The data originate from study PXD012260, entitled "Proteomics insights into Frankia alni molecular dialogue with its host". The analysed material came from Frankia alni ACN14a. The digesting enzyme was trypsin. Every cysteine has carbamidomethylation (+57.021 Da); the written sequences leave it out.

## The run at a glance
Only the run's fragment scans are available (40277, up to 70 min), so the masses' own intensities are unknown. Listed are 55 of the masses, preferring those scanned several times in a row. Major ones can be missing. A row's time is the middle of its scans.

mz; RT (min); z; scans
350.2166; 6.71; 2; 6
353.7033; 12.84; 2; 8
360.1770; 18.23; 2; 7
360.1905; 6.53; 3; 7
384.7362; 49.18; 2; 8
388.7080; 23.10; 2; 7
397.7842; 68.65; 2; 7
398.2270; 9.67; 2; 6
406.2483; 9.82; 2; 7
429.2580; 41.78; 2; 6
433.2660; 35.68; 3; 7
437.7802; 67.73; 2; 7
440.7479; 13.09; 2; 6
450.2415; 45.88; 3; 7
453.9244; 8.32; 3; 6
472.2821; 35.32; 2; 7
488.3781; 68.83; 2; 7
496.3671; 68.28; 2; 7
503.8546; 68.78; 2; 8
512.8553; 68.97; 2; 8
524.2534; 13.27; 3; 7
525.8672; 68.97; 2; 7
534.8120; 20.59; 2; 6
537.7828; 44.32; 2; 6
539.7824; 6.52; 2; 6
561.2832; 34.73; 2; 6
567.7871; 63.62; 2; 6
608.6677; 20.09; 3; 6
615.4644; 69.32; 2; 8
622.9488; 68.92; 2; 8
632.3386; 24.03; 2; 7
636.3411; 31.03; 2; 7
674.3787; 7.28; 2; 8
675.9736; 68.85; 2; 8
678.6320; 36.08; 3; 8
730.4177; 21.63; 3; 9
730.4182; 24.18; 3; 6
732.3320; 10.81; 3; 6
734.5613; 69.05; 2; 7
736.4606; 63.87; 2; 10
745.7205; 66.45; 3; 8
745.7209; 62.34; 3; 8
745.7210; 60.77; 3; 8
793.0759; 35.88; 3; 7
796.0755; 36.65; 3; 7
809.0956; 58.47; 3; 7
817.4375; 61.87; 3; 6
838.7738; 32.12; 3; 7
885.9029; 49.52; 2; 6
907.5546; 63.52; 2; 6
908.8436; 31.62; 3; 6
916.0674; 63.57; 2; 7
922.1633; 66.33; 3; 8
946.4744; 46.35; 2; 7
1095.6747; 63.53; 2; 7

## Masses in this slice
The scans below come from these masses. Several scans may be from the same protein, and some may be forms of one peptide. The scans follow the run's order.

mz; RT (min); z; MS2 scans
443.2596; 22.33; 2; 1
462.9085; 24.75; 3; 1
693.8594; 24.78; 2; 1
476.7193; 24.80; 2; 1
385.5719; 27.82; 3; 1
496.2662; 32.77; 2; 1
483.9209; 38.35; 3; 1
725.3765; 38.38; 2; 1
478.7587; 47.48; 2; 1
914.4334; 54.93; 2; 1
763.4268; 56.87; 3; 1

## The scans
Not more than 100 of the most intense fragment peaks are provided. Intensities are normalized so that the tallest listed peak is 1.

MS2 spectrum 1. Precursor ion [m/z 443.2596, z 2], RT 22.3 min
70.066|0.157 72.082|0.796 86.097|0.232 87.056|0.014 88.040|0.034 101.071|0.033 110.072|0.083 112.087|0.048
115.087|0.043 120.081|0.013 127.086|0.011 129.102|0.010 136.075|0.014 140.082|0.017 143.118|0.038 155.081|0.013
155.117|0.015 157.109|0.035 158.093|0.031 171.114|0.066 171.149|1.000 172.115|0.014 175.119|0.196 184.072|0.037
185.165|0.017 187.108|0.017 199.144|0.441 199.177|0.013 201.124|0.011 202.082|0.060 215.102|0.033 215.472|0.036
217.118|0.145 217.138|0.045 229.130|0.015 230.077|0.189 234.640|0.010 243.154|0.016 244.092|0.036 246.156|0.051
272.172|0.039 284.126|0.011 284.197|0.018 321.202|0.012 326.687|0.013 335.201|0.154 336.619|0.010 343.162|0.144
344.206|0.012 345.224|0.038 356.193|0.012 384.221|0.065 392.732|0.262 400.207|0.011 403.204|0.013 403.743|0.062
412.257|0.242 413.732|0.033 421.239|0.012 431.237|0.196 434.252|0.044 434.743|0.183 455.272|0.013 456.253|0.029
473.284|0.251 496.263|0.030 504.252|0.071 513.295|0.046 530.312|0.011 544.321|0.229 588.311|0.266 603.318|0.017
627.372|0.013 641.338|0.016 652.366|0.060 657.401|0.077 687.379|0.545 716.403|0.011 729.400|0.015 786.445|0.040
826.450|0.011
Likeliest peptide: VVVDQVAR (very strong)
Protein: Deoxyguanosinetriphosphate triphosphohydrolase (FRAAL2024, Q0RP60)
Ions assigned: immonium V at 72.082, immonium D at 88.040, immonium Q at 101.071, immonium R-NH3 at 112.087, y1-H2O at 157.109, y1-NH3 at 158.093, a2 at 171.149, y1 at 175.119, internal VD-CO at 187.108, b2 at 199.144, internal VD at 215.102, y2-NH3 at 229.130, internal DQ at 244.092, y2 at 246.156, internal VDQ at 343.162, y3 at 345.224, p-H2O++ at 434.252, p-NH3++ at 434.743, y4-H2O at 455.272, y4-NH3 at 456.253, y4 at 473.284, y5 at 588.311, y6 at 687.379, y7 at 786.445
Likely interfering peptide: VALVTGGNR, charge 2, m/z 443.76; its peaks: b2 at 171.114, b3 at 284.197, y4 at 403.204, y5 at 504.252, y6 at 603.318, y7 at 716.403

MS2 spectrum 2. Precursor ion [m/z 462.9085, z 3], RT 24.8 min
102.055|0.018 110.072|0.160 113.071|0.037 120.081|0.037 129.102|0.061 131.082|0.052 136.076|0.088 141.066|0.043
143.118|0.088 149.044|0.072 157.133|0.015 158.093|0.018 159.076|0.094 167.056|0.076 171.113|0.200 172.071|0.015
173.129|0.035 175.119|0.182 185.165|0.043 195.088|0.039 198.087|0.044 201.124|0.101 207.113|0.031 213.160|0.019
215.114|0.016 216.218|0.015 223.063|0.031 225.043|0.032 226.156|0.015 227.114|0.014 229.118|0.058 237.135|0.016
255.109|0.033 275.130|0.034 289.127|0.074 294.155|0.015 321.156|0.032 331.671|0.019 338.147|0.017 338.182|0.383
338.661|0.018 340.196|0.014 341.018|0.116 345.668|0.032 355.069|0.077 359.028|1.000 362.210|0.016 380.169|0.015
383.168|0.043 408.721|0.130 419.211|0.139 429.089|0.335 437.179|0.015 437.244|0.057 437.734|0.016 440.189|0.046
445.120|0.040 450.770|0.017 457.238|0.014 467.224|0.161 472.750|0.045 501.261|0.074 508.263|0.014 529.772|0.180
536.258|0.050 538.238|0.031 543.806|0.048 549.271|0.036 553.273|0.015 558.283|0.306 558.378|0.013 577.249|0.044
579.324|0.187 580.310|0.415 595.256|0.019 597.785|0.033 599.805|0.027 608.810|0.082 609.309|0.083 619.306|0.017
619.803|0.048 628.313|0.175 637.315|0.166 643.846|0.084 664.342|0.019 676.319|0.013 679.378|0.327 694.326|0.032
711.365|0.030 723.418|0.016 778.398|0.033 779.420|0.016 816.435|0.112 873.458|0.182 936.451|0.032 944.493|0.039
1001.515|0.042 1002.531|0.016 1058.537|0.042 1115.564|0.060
Likeliest peptide: IGTGGGAGHVIEYR (very strong)
Protein: 3-isopropylmalate dehydratase large subunit (leuC, Q0RDK7)
Ions assigned: immonium E at 102.055, immonium H at 110.072, internal GT-CO at 131.082, immonium Y at 136.076, internal GT-H2O at 141.066, a2 at 143.118, y1-NH3 at 158.093, internal GT at 159.076, b2 at 171.113, internal GGG at 172.071, y1 at 175.119, internal VI-CO at 185.165, internal GH at 195.088, internal VI at 213.160, internal HV at 237.135, internal GHV at 294.155, y2-NH3 at 321.156, y2 at 338.182, y5++ at 340.196, b9-H2O++ at 345.668, y6++ at 408.721, p-NH3+++ at 457.238, y3 at 467.224, y8++ at 472.750, y9++ at 501.261, y10++ at 529.772, b8-H2O at 553.273, y11++ at 558.283, y4 at 580.310, y12-H2O++ at 599.805, y12++ at 608.810, y12++ M+1 at 609.309, y13-H2O++ at 628.313, y13++ at 637.315, y5 at 679.378, y6 at 816.435, y7 at 873.458, y8 at 944.493, y9 at 1001.515, y10 at 1058.537, y11 at 1115.564

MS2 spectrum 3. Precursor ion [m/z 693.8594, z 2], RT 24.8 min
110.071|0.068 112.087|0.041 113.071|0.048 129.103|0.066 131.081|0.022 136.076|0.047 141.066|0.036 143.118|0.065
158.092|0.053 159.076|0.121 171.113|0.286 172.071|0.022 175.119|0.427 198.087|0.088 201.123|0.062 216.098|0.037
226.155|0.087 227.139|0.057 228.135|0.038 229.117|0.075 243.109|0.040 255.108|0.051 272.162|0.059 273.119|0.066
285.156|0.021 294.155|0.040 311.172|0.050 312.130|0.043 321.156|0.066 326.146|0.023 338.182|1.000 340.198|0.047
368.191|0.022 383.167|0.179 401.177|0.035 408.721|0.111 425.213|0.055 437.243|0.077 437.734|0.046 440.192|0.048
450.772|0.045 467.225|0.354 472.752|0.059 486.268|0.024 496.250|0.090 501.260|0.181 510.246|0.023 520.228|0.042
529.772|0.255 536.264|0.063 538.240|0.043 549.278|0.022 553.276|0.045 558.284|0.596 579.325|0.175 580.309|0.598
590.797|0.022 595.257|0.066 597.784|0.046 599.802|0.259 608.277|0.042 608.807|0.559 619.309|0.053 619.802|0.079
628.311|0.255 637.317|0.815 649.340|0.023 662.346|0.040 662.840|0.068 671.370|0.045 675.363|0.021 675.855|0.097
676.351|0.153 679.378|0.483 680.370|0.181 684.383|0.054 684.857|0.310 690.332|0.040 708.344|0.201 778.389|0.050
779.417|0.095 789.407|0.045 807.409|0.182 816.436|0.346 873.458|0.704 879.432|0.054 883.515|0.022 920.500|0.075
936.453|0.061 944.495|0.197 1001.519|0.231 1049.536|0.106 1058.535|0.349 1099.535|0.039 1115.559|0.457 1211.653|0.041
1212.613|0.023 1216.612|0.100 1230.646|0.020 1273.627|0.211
Same neutral mass as scan 2, in a different charge state and at about the same time. Recurring here: that scan's y9, y9++, y10, y10++, y11, y11++, y12++ and y13++.
Likeliest peptide: IGTGGGAGHVIEYR (very strong)
Protein: 3-isopropylmalate dehydratase large subunit (leuC, Q0RDK7)
Ions assigned: immonium H at 110.071, immonium R-NH3 at 112.087, internal GT-CO at 131.081, immonium Y at 136.076, internal GT-H2O at 141.066, a2 at 143.118, y1-NH3 at 158.092, internal GT at 159.076, b2 at 171.113, internal GGG at 172.071, y1 at 175.119, internal GTG-H2O at 198.087, internal GTG at 216.098, internal GGGA at 243.109, b3 at 272.162, internal GTGG at 273.119, internal GHV at 294.155, b4-H2O at 311.172, y2-NH3 at 321.156, y2 at 338.182, b5-H2O at 368.191, b6-H2O at 425.213, y3 at 467.225, y8++ at 472.752, b7-H2O at 496.250, y9++ at 501.260, y10++ at 529.772, y11-H2O++ at 549.278, b8-H2O at 553.276, y11++ at 558.284, y4 at 580.309, y12-H2O++ at 599.802, y12++ at 608.807, y13-H2O++ at 628.311, y13++ at 637.317, y5-NH3 at 662.346, y5 at 679.378, p-H2O++ at 684.857, b9-H2O at 690.332, b9 at 708.344, a10 at 779.417, b10-H2O at 789.407, b10 at 807.409, y6 at 816.436, y7 at 873.458, b11 at 920.500, y8 at 944.495, y9 at 1001.519, b12 at 1049.536, y10 at 1058.535, y11 at 1115.559, y12 at 1216.612, y13 at 1273.627

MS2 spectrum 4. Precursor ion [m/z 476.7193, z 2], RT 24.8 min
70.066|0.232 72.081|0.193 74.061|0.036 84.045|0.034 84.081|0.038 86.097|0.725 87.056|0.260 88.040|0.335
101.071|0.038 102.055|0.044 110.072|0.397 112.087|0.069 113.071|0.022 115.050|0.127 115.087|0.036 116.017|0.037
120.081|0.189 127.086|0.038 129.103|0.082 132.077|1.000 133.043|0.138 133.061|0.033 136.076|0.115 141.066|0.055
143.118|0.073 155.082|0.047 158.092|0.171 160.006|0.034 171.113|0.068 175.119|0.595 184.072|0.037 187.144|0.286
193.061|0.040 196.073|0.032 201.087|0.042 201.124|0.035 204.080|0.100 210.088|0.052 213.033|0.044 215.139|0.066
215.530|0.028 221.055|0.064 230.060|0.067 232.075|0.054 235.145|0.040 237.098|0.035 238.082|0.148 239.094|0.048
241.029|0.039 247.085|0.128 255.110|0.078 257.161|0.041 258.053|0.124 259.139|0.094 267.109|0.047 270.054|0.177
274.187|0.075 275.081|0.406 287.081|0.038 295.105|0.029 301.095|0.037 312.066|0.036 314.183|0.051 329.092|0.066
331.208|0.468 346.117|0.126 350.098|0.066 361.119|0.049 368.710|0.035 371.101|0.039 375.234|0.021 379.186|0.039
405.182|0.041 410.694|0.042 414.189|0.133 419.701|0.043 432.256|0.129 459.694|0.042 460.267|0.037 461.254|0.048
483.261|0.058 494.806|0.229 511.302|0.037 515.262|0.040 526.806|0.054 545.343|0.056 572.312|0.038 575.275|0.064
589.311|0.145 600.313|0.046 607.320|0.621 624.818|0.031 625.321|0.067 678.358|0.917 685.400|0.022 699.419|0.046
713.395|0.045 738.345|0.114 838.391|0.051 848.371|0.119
Likeliest peptide: NCAEFGVR (very strong)
Protein: 3-isopropylmalate dehydratase large subunit (leuC, Q0RDK7)
Ions assigned: immonium V at 72.081, immonium E-H2O at 84.045, a1 at 87.056, immonium E at 102.055, immonium R-NH3 at 112.087, immonium F at 120.081, immonium C(cam) at 133.043, y1-NH3 at 158.092, y1 at 175.119, a2 at 247.085, y2-NH3 at 257.161, b2-NH3 at 258.053, y2 at 274.187, b2 at 275.081, y3-NH3 at 314.183, b3-NH3 at 329.092, y3 at 331.208, b3 at 346.117, internal CAE at 361.119, y7-H2O++ at 410.694, y7++ at 419.701, y4-H2O at 460.267, y4-NH3 at 461.254, y5-H2O at 589.311, y5 at 607.320, y6 at 678.358, y7 at 838.391

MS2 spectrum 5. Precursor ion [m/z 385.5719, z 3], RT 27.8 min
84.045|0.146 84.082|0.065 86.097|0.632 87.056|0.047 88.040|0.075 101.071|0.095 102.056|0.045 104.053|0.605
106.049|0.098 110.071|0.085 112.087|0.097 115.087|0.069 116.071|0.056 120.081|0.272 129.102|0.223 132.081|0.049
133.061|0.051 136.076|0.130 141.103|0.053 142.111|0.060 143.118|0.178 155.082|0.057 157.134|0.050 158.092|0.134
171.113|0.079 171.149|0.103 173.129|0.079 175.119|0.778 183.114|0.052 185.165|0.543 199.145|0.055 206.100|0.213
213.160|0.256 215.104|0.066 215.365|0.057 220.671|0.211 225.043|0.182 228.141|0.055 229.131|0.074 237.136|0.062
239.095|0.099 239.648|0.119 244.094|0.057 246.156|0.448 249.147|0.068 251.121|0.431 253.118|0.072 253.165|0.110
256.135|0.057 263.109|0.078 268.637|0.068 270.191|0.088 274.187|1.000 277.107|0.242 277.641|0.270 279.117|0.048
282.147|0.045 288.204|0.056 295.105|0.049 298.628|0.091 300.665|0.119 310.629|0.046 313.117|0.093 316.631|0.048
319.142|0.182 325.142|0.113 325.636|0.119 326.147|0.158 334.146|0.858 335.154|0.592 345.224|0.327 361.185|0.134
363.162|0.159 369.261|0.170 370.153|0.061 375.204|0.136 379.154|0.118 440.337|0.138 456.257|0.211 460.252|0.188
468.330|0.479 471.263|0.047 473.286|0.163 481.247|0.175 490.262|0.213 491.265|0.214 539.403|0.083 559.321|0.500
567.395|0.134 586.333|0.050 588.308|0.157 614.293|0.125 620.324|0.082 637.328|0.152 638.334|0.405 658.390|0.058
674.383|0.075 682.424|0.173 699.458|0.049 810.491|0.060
Against scan 1, the neutral mass is about 269.19 Da heavier. Recurring here: that scan's y1, y2, y3, y4 and y5. Moved by the same mass: scan 1's b2 to 468.330 (b4 here).
Likeliest peptide: LRVVVDQVAR (very strong)
Protein: Deoxyguanosinetriphosphate triphosphohydrolase (FRAAL2024, Q0RP60)
Ions assigned: immonium Q-NH3 at 84.045, immonium L/I at 86.097, immonium D at 88.040, immonium Q at 101.071, immonium R-NH3 at 112.087, y1-NH3 at 158.092, y1 at 175.119, y2-NH3 at 229.131, y2 at 246.156, b2-NH3 at 253.165, b2 at 270.191, y3 at 345.224, b3 at 369.261, a4 at 440.337, y4-NH3 at 456.257, b4 at 468.330, y4 at 473.286, a5 at 539.403, b5 at 567.395, y5 at 588.308, b6 at 682.424, b7 at 810.491

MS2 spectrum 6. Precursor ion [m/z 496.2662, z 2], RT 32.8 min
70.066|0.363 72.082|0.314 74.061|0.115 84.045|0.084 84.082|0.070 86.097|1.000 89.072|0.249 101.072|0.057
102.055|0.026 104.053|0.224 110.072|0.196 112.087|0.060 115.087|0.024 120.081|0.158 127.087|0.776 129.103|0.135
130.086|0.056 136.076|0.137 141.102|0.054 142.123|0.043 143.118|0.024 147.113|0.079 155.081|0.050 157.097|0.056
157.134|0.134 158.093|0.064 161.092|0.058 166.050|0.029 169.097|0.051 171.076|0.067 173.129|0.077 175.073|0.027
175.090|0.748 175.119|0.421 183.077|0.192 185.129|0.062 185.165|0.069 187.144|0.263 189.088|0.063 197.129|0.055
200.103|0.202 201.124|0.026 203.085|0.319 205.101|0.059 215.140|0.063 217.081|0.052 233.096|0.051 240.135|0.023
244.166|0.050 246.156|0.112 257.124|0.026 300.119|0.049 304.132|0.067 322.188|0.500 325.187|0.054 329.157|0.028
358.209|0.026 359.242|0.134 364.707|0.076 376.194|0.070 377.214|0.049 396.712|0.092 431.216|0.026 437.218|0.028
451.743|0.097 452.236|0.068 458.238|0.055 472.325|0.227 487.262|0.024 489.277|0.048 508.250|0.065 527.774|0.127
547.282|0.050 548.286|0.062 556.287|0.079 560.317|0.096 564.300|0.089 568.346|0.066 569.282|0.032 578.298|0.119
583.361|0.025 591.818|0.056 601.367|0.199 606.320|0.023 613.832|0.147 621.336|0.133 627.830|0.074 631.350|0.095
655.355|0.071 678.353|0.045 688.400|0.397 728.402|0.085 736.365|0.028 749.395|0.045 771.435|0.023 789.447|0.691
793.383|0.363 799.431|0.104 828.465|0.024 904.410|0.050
Likeliest peptide: AMTSELIAR (very strong)
Protein: Deoxyguanosinetriphosphate triphosphohydrolase (FRAAL2024, Q0RP60)
Ions assigned: immonium T at 74.061, immonium E-H2O at 84.045, immonium L/I at 86.097, immonium E at 102.055, immonium M at 104.053, immonium R-NH3 at 112.087, y1-NH3 at 158.093, a2 at 175.090, y1 at 175.119, b2 at 203.085, y2 at 246.156, b3 at 304.132, y3 at 359.242, internal TSEL at 431.216, y8-H2O++ at 451.743, y8-NH3++ at 452.236, y4 at 472.325, p-H2O++ at 487.262, y5-H2O at 583.361, y5 at 601.367, y6 at 688.400, y7-H2O at 771.435, y7 at 789.447

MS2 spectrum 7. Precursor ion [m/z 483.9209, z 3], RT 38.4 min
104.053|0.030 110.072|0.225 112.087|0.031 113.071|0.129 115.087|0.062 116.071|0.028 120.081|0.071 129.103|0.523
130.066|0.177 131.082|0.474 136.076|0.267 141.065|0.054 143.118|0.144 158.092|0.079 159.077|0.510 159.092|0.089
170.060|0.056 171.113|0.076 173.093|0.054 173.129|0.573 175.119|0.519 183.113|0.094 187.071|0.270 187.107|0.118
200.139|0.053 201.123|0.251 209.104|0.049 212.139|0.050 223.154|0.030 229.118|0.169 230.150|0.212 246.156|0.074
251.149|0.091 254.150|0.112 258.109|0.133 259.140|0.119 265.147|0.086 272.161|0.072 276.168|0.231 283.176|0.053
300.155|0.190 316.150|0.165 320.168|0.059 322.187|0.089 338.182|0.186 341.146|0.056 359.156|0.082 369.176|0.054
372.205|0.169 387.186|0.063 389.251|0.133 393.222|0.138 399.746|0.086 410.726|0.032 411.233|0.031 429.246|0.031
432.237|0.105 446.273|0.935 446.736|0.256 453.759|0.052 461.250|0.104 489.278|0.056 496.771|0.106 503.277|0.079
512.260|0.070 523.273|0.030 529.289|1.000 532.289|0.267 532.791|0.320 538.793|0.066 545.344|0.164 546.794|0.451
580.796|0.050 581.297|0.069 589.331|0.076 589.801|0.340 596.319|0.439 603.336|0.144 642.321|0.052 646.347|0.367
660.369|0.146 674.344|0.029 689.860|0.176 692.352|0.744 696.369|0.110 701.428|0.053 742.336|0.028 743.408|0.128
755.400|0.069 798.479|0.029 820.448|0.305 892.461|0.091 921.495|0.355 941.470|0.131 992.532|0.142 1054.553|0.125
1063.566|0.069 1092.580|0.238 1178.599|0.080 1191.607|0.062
Likeliest peptide: ASLDAATKYPWAR (very strong)
Protein: Deoxyguanosinetriphosphate triphosphohydrolase (FRAAL2024, Q0RP60)
Ions assigned: immonium R-NH3 at 112.087, a2 at 131.082, immonium Y at 136.076, b2-H2O at 141.065, y1-NH3 at 158.092, b2 at 159.077, immonium W at 159.092, internal AT at 173.093, internal SL-CO at 173.129, y1 at 175.119, internal SL-H2O at 183.113, internal DA at 187.071, internal SL at 201.123, internal TK-H2O at 212.139, internal LD at 229.118, internal TK at 230.150, y2 at 246.156, b3-H2O at 254.150, internal DAA at 258.109, y4++ at 265.147, b3 at 272.161, internal LDA at 300.155, internal SLD at 316.150, internal DAAT at 359.156, b4-H2O at 369.176, b4 at 387.186, y6++ at 410.726, y3 at 432.237, y7++ at 461.250, y8++ at 496.771, y4-NH3 at 512.260, y4 at 529.289, y9++ at 532.289, y9++ M+1 at 532.791, y10-H2O++ at 580.796, y10-H2O++ M+1 at 581.297, y10++ at 589.801, y11++ at 646.347, y12++ at 689.860, y5 at 692.352, y6 at 820.448, y7 at 921.495, y8 at 992.532, y9 at 1063.566, y10 at 1178.599

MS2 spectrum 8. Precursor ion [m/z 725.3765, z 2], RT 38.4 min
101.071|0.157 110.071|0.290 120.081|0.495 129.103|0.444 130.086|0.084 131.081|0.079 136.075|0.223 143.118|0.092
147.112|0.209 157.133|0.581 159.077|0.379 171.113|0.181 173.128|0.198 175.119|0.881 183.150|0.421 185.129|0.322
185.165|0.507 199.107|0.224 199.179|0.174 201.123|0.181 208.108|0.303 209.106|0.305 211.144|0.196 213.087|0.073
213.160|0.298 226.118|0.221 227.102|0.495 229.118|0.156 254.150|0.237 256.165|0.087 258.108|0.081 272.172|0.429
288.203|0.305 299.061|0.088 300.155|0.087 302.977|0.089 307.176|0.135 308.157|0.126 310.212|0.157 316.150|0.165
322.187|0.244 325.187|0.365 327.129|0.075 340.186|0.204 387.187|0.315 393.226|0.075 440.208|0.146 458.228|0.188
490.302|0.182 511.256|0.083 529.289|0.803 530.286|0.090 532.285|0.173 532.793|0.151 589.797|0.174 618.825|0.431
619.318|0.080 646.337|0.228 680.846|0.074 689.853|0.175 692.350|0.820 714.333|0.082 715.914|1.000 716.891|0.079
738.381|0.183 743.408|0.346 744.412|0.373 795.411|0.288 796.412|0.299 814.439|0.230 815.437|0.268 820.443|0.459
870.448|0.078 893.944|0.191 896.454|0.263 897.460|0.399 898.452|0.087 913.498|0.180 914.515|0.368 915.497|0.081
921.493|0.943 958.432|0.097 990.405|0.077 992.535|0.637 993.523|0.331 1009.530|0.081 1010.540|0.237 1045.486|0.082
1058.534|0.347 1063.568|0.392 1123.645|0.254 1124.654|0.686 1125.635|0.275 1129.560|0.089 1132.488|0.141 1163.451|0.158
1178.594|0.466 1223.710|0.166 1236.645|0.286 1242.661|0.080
Same neutral mass as scan 7, in a different charge state and at about the same time. Recurring here: that scan's y7, y8, y9, y9++, y10, y10++, y11++ and y12++.
Likeliest peptide: ASLDAATKYPWAR (very strong)
Protein: Deoxyguanosinetriphosphate triphosphohydrolase (FRAAL2024, Q0RP60)
Ions assigned: a2 at 131.081, immonium Y at 136.075, b2 at 159.077, y1 at 175.119, b3-H2O at 254.150, internal DAA at 258.108, internal LDA at 300.155, internal SLD at 316.150, b4 at 387.187, b5-H2O at 440.208, b5 at 458.228, b6-H2O at 511.256, y4 at 529.289, y9++ at 532.285, y10++ at 589.797, y11++ at 646.337, y12-H2O++ at 680.846, y12++ at 689.853, y5 at 692.350, y6 at 820.443, y7 at 921.493, y8 at 992.535, y9 at 1063.568, y10 at 1178.594

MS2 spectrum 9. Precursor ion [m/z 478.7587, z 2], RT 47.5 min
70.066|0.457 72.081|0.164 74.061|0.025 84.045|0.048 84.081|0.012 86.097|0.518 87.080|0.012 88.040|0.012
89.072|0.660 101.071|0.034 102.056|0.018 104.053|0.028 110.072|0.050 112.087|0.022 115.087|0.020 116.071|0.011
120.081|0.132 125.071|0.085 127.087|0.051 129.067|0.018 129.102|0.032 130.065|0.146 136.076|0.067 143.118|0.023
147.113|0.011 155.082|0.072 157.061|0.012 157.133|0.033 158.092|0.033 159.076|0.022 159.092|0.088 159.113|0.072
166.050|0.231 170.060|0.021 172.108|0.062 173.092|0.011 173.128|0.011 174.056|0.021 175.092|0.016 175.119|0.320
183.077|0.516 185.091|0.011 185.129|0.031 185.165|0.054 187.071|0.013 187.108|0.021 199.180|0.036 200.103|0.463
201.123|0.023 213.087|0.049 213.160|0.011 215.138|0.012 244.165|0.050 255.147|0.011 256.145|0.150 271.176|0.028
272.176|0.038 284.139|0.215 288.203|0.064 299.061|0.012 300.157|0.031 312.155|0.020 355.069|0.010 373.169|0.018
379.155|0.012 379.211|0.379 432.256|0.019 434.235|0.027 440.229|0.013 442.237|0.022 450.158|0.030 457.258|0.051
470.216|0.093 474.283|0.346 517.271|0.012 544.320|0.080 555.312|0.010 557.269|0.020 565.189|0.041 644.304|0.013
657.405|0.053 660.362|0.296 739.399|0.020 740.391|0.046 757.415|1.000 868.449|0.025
Likeliest peptide: AQPWWIR (very strong)
Protein: Deoxyguanosinetriphosphate triphosphohydrolase (FRAAL2024, Q0RP60)
Ions assigned: immonium P at 70.066, immonium Q-NH3 at 84.045, immonium L/I at 86.097, immonium Q at 101.071, immonium R-NH3 at 112.087, y1-NH3 at 158.092, immonium W at 159.092, a2 at 172.108, y1 at 175.119, b2-NH3 at 183.077, b2 at 200.103, internal PW-CO at 256.145, y2-NH3 at 271.176, internal PW at 284.139, y2 at 288.203, internal WW at 373.169, y5++ at 379.211, y3-NH3 at 457.258, internal PWW at 470.216, y3 at 474.283, y4 at 660.362, y5-NH3 at 740.391, y5 at 757.415, y6-NH3 at 868.449

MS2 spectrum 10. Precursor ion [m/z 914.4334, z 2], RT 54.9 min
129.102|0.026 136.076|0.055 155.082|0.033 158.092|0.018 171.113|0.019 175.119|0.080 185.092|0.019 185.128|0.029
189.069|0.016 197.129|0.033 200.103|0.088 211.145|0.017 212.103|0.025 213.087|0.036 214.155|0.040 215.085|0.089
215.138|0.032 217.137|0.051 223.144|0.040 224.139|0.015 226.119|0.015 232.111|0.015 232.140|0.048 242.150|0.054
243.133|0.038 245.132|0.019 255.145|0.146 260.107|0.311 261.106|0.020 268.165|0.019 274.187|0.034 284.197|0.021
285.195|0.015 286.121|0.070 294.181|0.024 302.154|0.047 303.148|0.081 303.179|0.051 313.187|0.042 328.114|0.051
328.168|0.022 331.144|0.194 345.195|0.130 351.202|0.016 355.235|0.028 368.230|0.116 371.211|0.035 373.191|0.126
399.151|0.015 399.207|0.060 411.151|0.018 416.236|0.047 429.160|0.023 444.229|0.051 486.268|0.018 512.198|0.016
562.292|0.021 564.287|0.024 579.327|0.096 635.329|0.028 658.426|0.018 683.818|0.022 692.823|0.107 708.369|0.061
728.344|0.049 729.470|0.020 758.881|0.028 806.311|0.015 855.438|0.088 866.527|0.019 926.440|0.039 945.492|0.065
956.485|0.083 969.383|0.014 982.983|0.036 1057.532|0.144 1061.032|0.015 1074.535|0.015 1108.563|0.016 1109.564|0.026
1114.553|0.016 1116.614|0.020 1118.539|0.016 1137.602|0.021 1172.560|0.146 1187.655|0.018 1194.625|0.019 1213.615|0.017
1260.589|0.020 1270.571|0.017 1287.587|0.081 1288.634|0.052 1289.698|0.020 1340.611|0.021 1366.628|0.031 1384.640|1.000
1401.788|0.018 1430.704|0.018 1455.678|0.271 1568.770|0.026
Likeliest peptide: AGMIAPDDTTFEYLAGR (very strong)
Protein: 3-isopropylmalate dehydratase large subunit (leuC, Q0RDK7)
Ions assigned: immonium Y at 136.076, y1-NH3 at 158.092, y1 at 175.119, internal PD-CO at 185.092, internal IA at 185.128, internal GM at 189.069, internal PD at 213.087, internal MI-CO at 217.137, a3 at 232.111, y2 at 232.140, internal LAG at 242.150, internal MI at 245.132, b3 at 260.107, internal GMI at 302.154, y3 at 303.179, internal PDD at 328.114, a4 at 345.195, b4 at 373.191, internal APDD at 399.151, a5 at 416.236, internal PDDT at 429.160, b5 at 444.229, y5 at 579.327, y12-H2O++ at 683.818, y12++ at 692.823, y6 at 708.369, y13++ at 728.344, y7 at 855.438, y8 at 956.485, y9 at 1057.532, y10 at 1172.560, y11-NH3 at 1270.571, y11 at 1287.587, y12-H2O at 1366.628, y12 at 1384.640, y13 at 1455.678, y14 at 1568.770

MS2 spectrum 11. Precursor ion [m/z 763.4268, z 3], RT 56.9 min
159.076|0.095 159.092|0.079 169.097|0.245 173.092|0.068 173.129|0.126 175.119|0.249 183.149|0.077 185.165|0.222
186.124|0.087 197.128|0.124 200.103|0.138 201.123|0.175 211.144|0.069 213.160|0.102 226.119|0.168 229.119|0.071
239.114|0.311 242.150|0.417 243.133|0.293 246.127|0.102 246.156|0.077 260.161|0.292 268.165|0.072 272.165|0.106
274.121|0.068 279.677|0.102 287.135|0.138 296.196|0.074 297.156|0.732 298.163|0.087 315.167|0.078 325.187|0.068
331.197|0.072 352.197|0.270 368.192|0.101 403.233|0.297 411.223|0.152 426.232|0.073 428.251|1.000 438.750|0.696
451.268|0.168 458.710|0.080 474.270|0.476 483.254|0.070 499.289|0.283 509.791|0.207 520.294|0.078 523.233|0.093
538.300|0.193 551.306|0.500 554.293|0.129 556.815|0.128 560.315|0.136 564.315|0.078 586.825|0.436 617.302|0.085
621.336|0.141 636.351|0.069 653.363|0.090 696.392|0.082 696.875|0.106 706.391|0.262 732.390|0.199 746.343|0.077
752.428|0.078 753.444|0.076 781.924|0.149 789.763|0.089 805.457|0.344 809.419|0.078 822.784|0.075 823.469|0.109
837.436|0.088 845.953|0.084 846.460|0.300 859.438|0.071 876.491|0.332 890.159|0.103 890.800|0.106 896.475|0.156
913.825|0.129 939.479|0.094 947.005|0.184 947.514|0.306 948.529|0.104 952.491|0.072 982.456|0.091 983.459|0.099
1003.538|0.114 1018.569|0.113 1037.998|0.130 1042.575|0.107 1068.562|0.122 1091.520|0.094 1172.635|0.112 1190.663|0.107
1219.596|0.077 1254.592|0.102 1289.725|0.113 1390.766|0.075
Likeliest peptide: THLVSPAVAAATAVTGQLTAPAQL (very strong)
Protein: 3-isopropylmalate dehydratase large subunit (leuC, Q0RDK7)
Ions assigned: internal TG at 159.076, internal PA at 169.097, internal AT at 173.092, internal VT-CO at 173.129, internal LV-CO at 185.165, internal AQ at 200.103, internal VT at 201.123, internal LV at 213.160, b2 at 239.114, y2-H2O at 242.150, y2-NH3 at 243.133, y2 at 260.161, internal PAV at 268.165, internal TGQ at 287.135, internal PAQ at 297.156, internal AAAT at 315.167, y3 at 331.197, b3 at 352.197, internal APAQ at 368.192, b8++ at 403.233, y4-NH3 at 411.223, y4 at 428.251, b9++ at 438.750, b4 at 451.268, b10++ at 474.270, y5 at 499.289, b11++ at 509.791, b5-H2O at 520.294, b5 at 538.300, b12-H2O++ at 551.306, b12++ at 560.315, b13-H2O++ at 586.825, y7-NH3 at 696.392, b7 at 706.391, b8 at 805.457, y8-H2O at 823.469, b9 at 876.491, b11 at 1018.569, b13-H2O at 1172.635, b13 at 1190.663, b14 at 1289.725, b15 at 1390.766

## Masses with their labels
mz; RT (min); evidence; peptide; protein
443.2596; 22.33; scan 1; VVVDQVAR; Deoxyguanosinetriphosphate triphosphohydrolase (Q0RP60)
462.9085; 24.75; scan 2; IGTGGGAGHVIEYR; leuC
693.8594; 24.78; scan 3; IGTGGGAGHVIEYR; leuC
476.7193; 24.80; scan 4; NCAEFGVR; leuC
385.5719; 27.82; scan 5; LRVVVDQVAR; Deoxyguanosinetriphosphate triphosphohydrolase (Q0RP60)
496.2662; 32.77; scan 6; AMTSELIAR; Deoxyguanosinetriphosphate triphosphohydrolase (Q0RP60)
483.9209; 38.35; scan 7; ASLDAATKYPWAR; Deoxyguanosinetriphosphate triphosphohydrolase (Q0RP60)
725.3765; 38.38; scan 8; ASLDAATKYPWAR; Deoxyguanosinetriphosphate triphosphohydrolase (Q0RP60)
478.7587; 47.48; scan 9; AQPWWIR; Deoxyguanosinetriphosphate triphosphohydrolase (Q0RP60)
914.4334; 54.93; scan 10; AGMIAPDDTTFEYLAGR; leuC
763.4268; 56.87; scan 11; THLVSPAVAAATAVTGQLTAPAQL; leuC

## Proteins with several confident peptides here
- Scans 1, 5, 6, 7, 8 and 9: 5 peptides of Deoxyguanosinetriphosphate triphosphohydrolase (FRAAL2024, Q0RP60). These scans cover residues 80-92, 193-199, 213-221 and 317-326 of its 348 residues.
- Scans 2, 3, 4, 10 and 11: 4 peptides of 3-isopropylmalate dehydratase large subunit (leuC, Q0RDK7). These scans cover residues 89-96, 191-204, 230-246 and 442-465 of its 465 residues.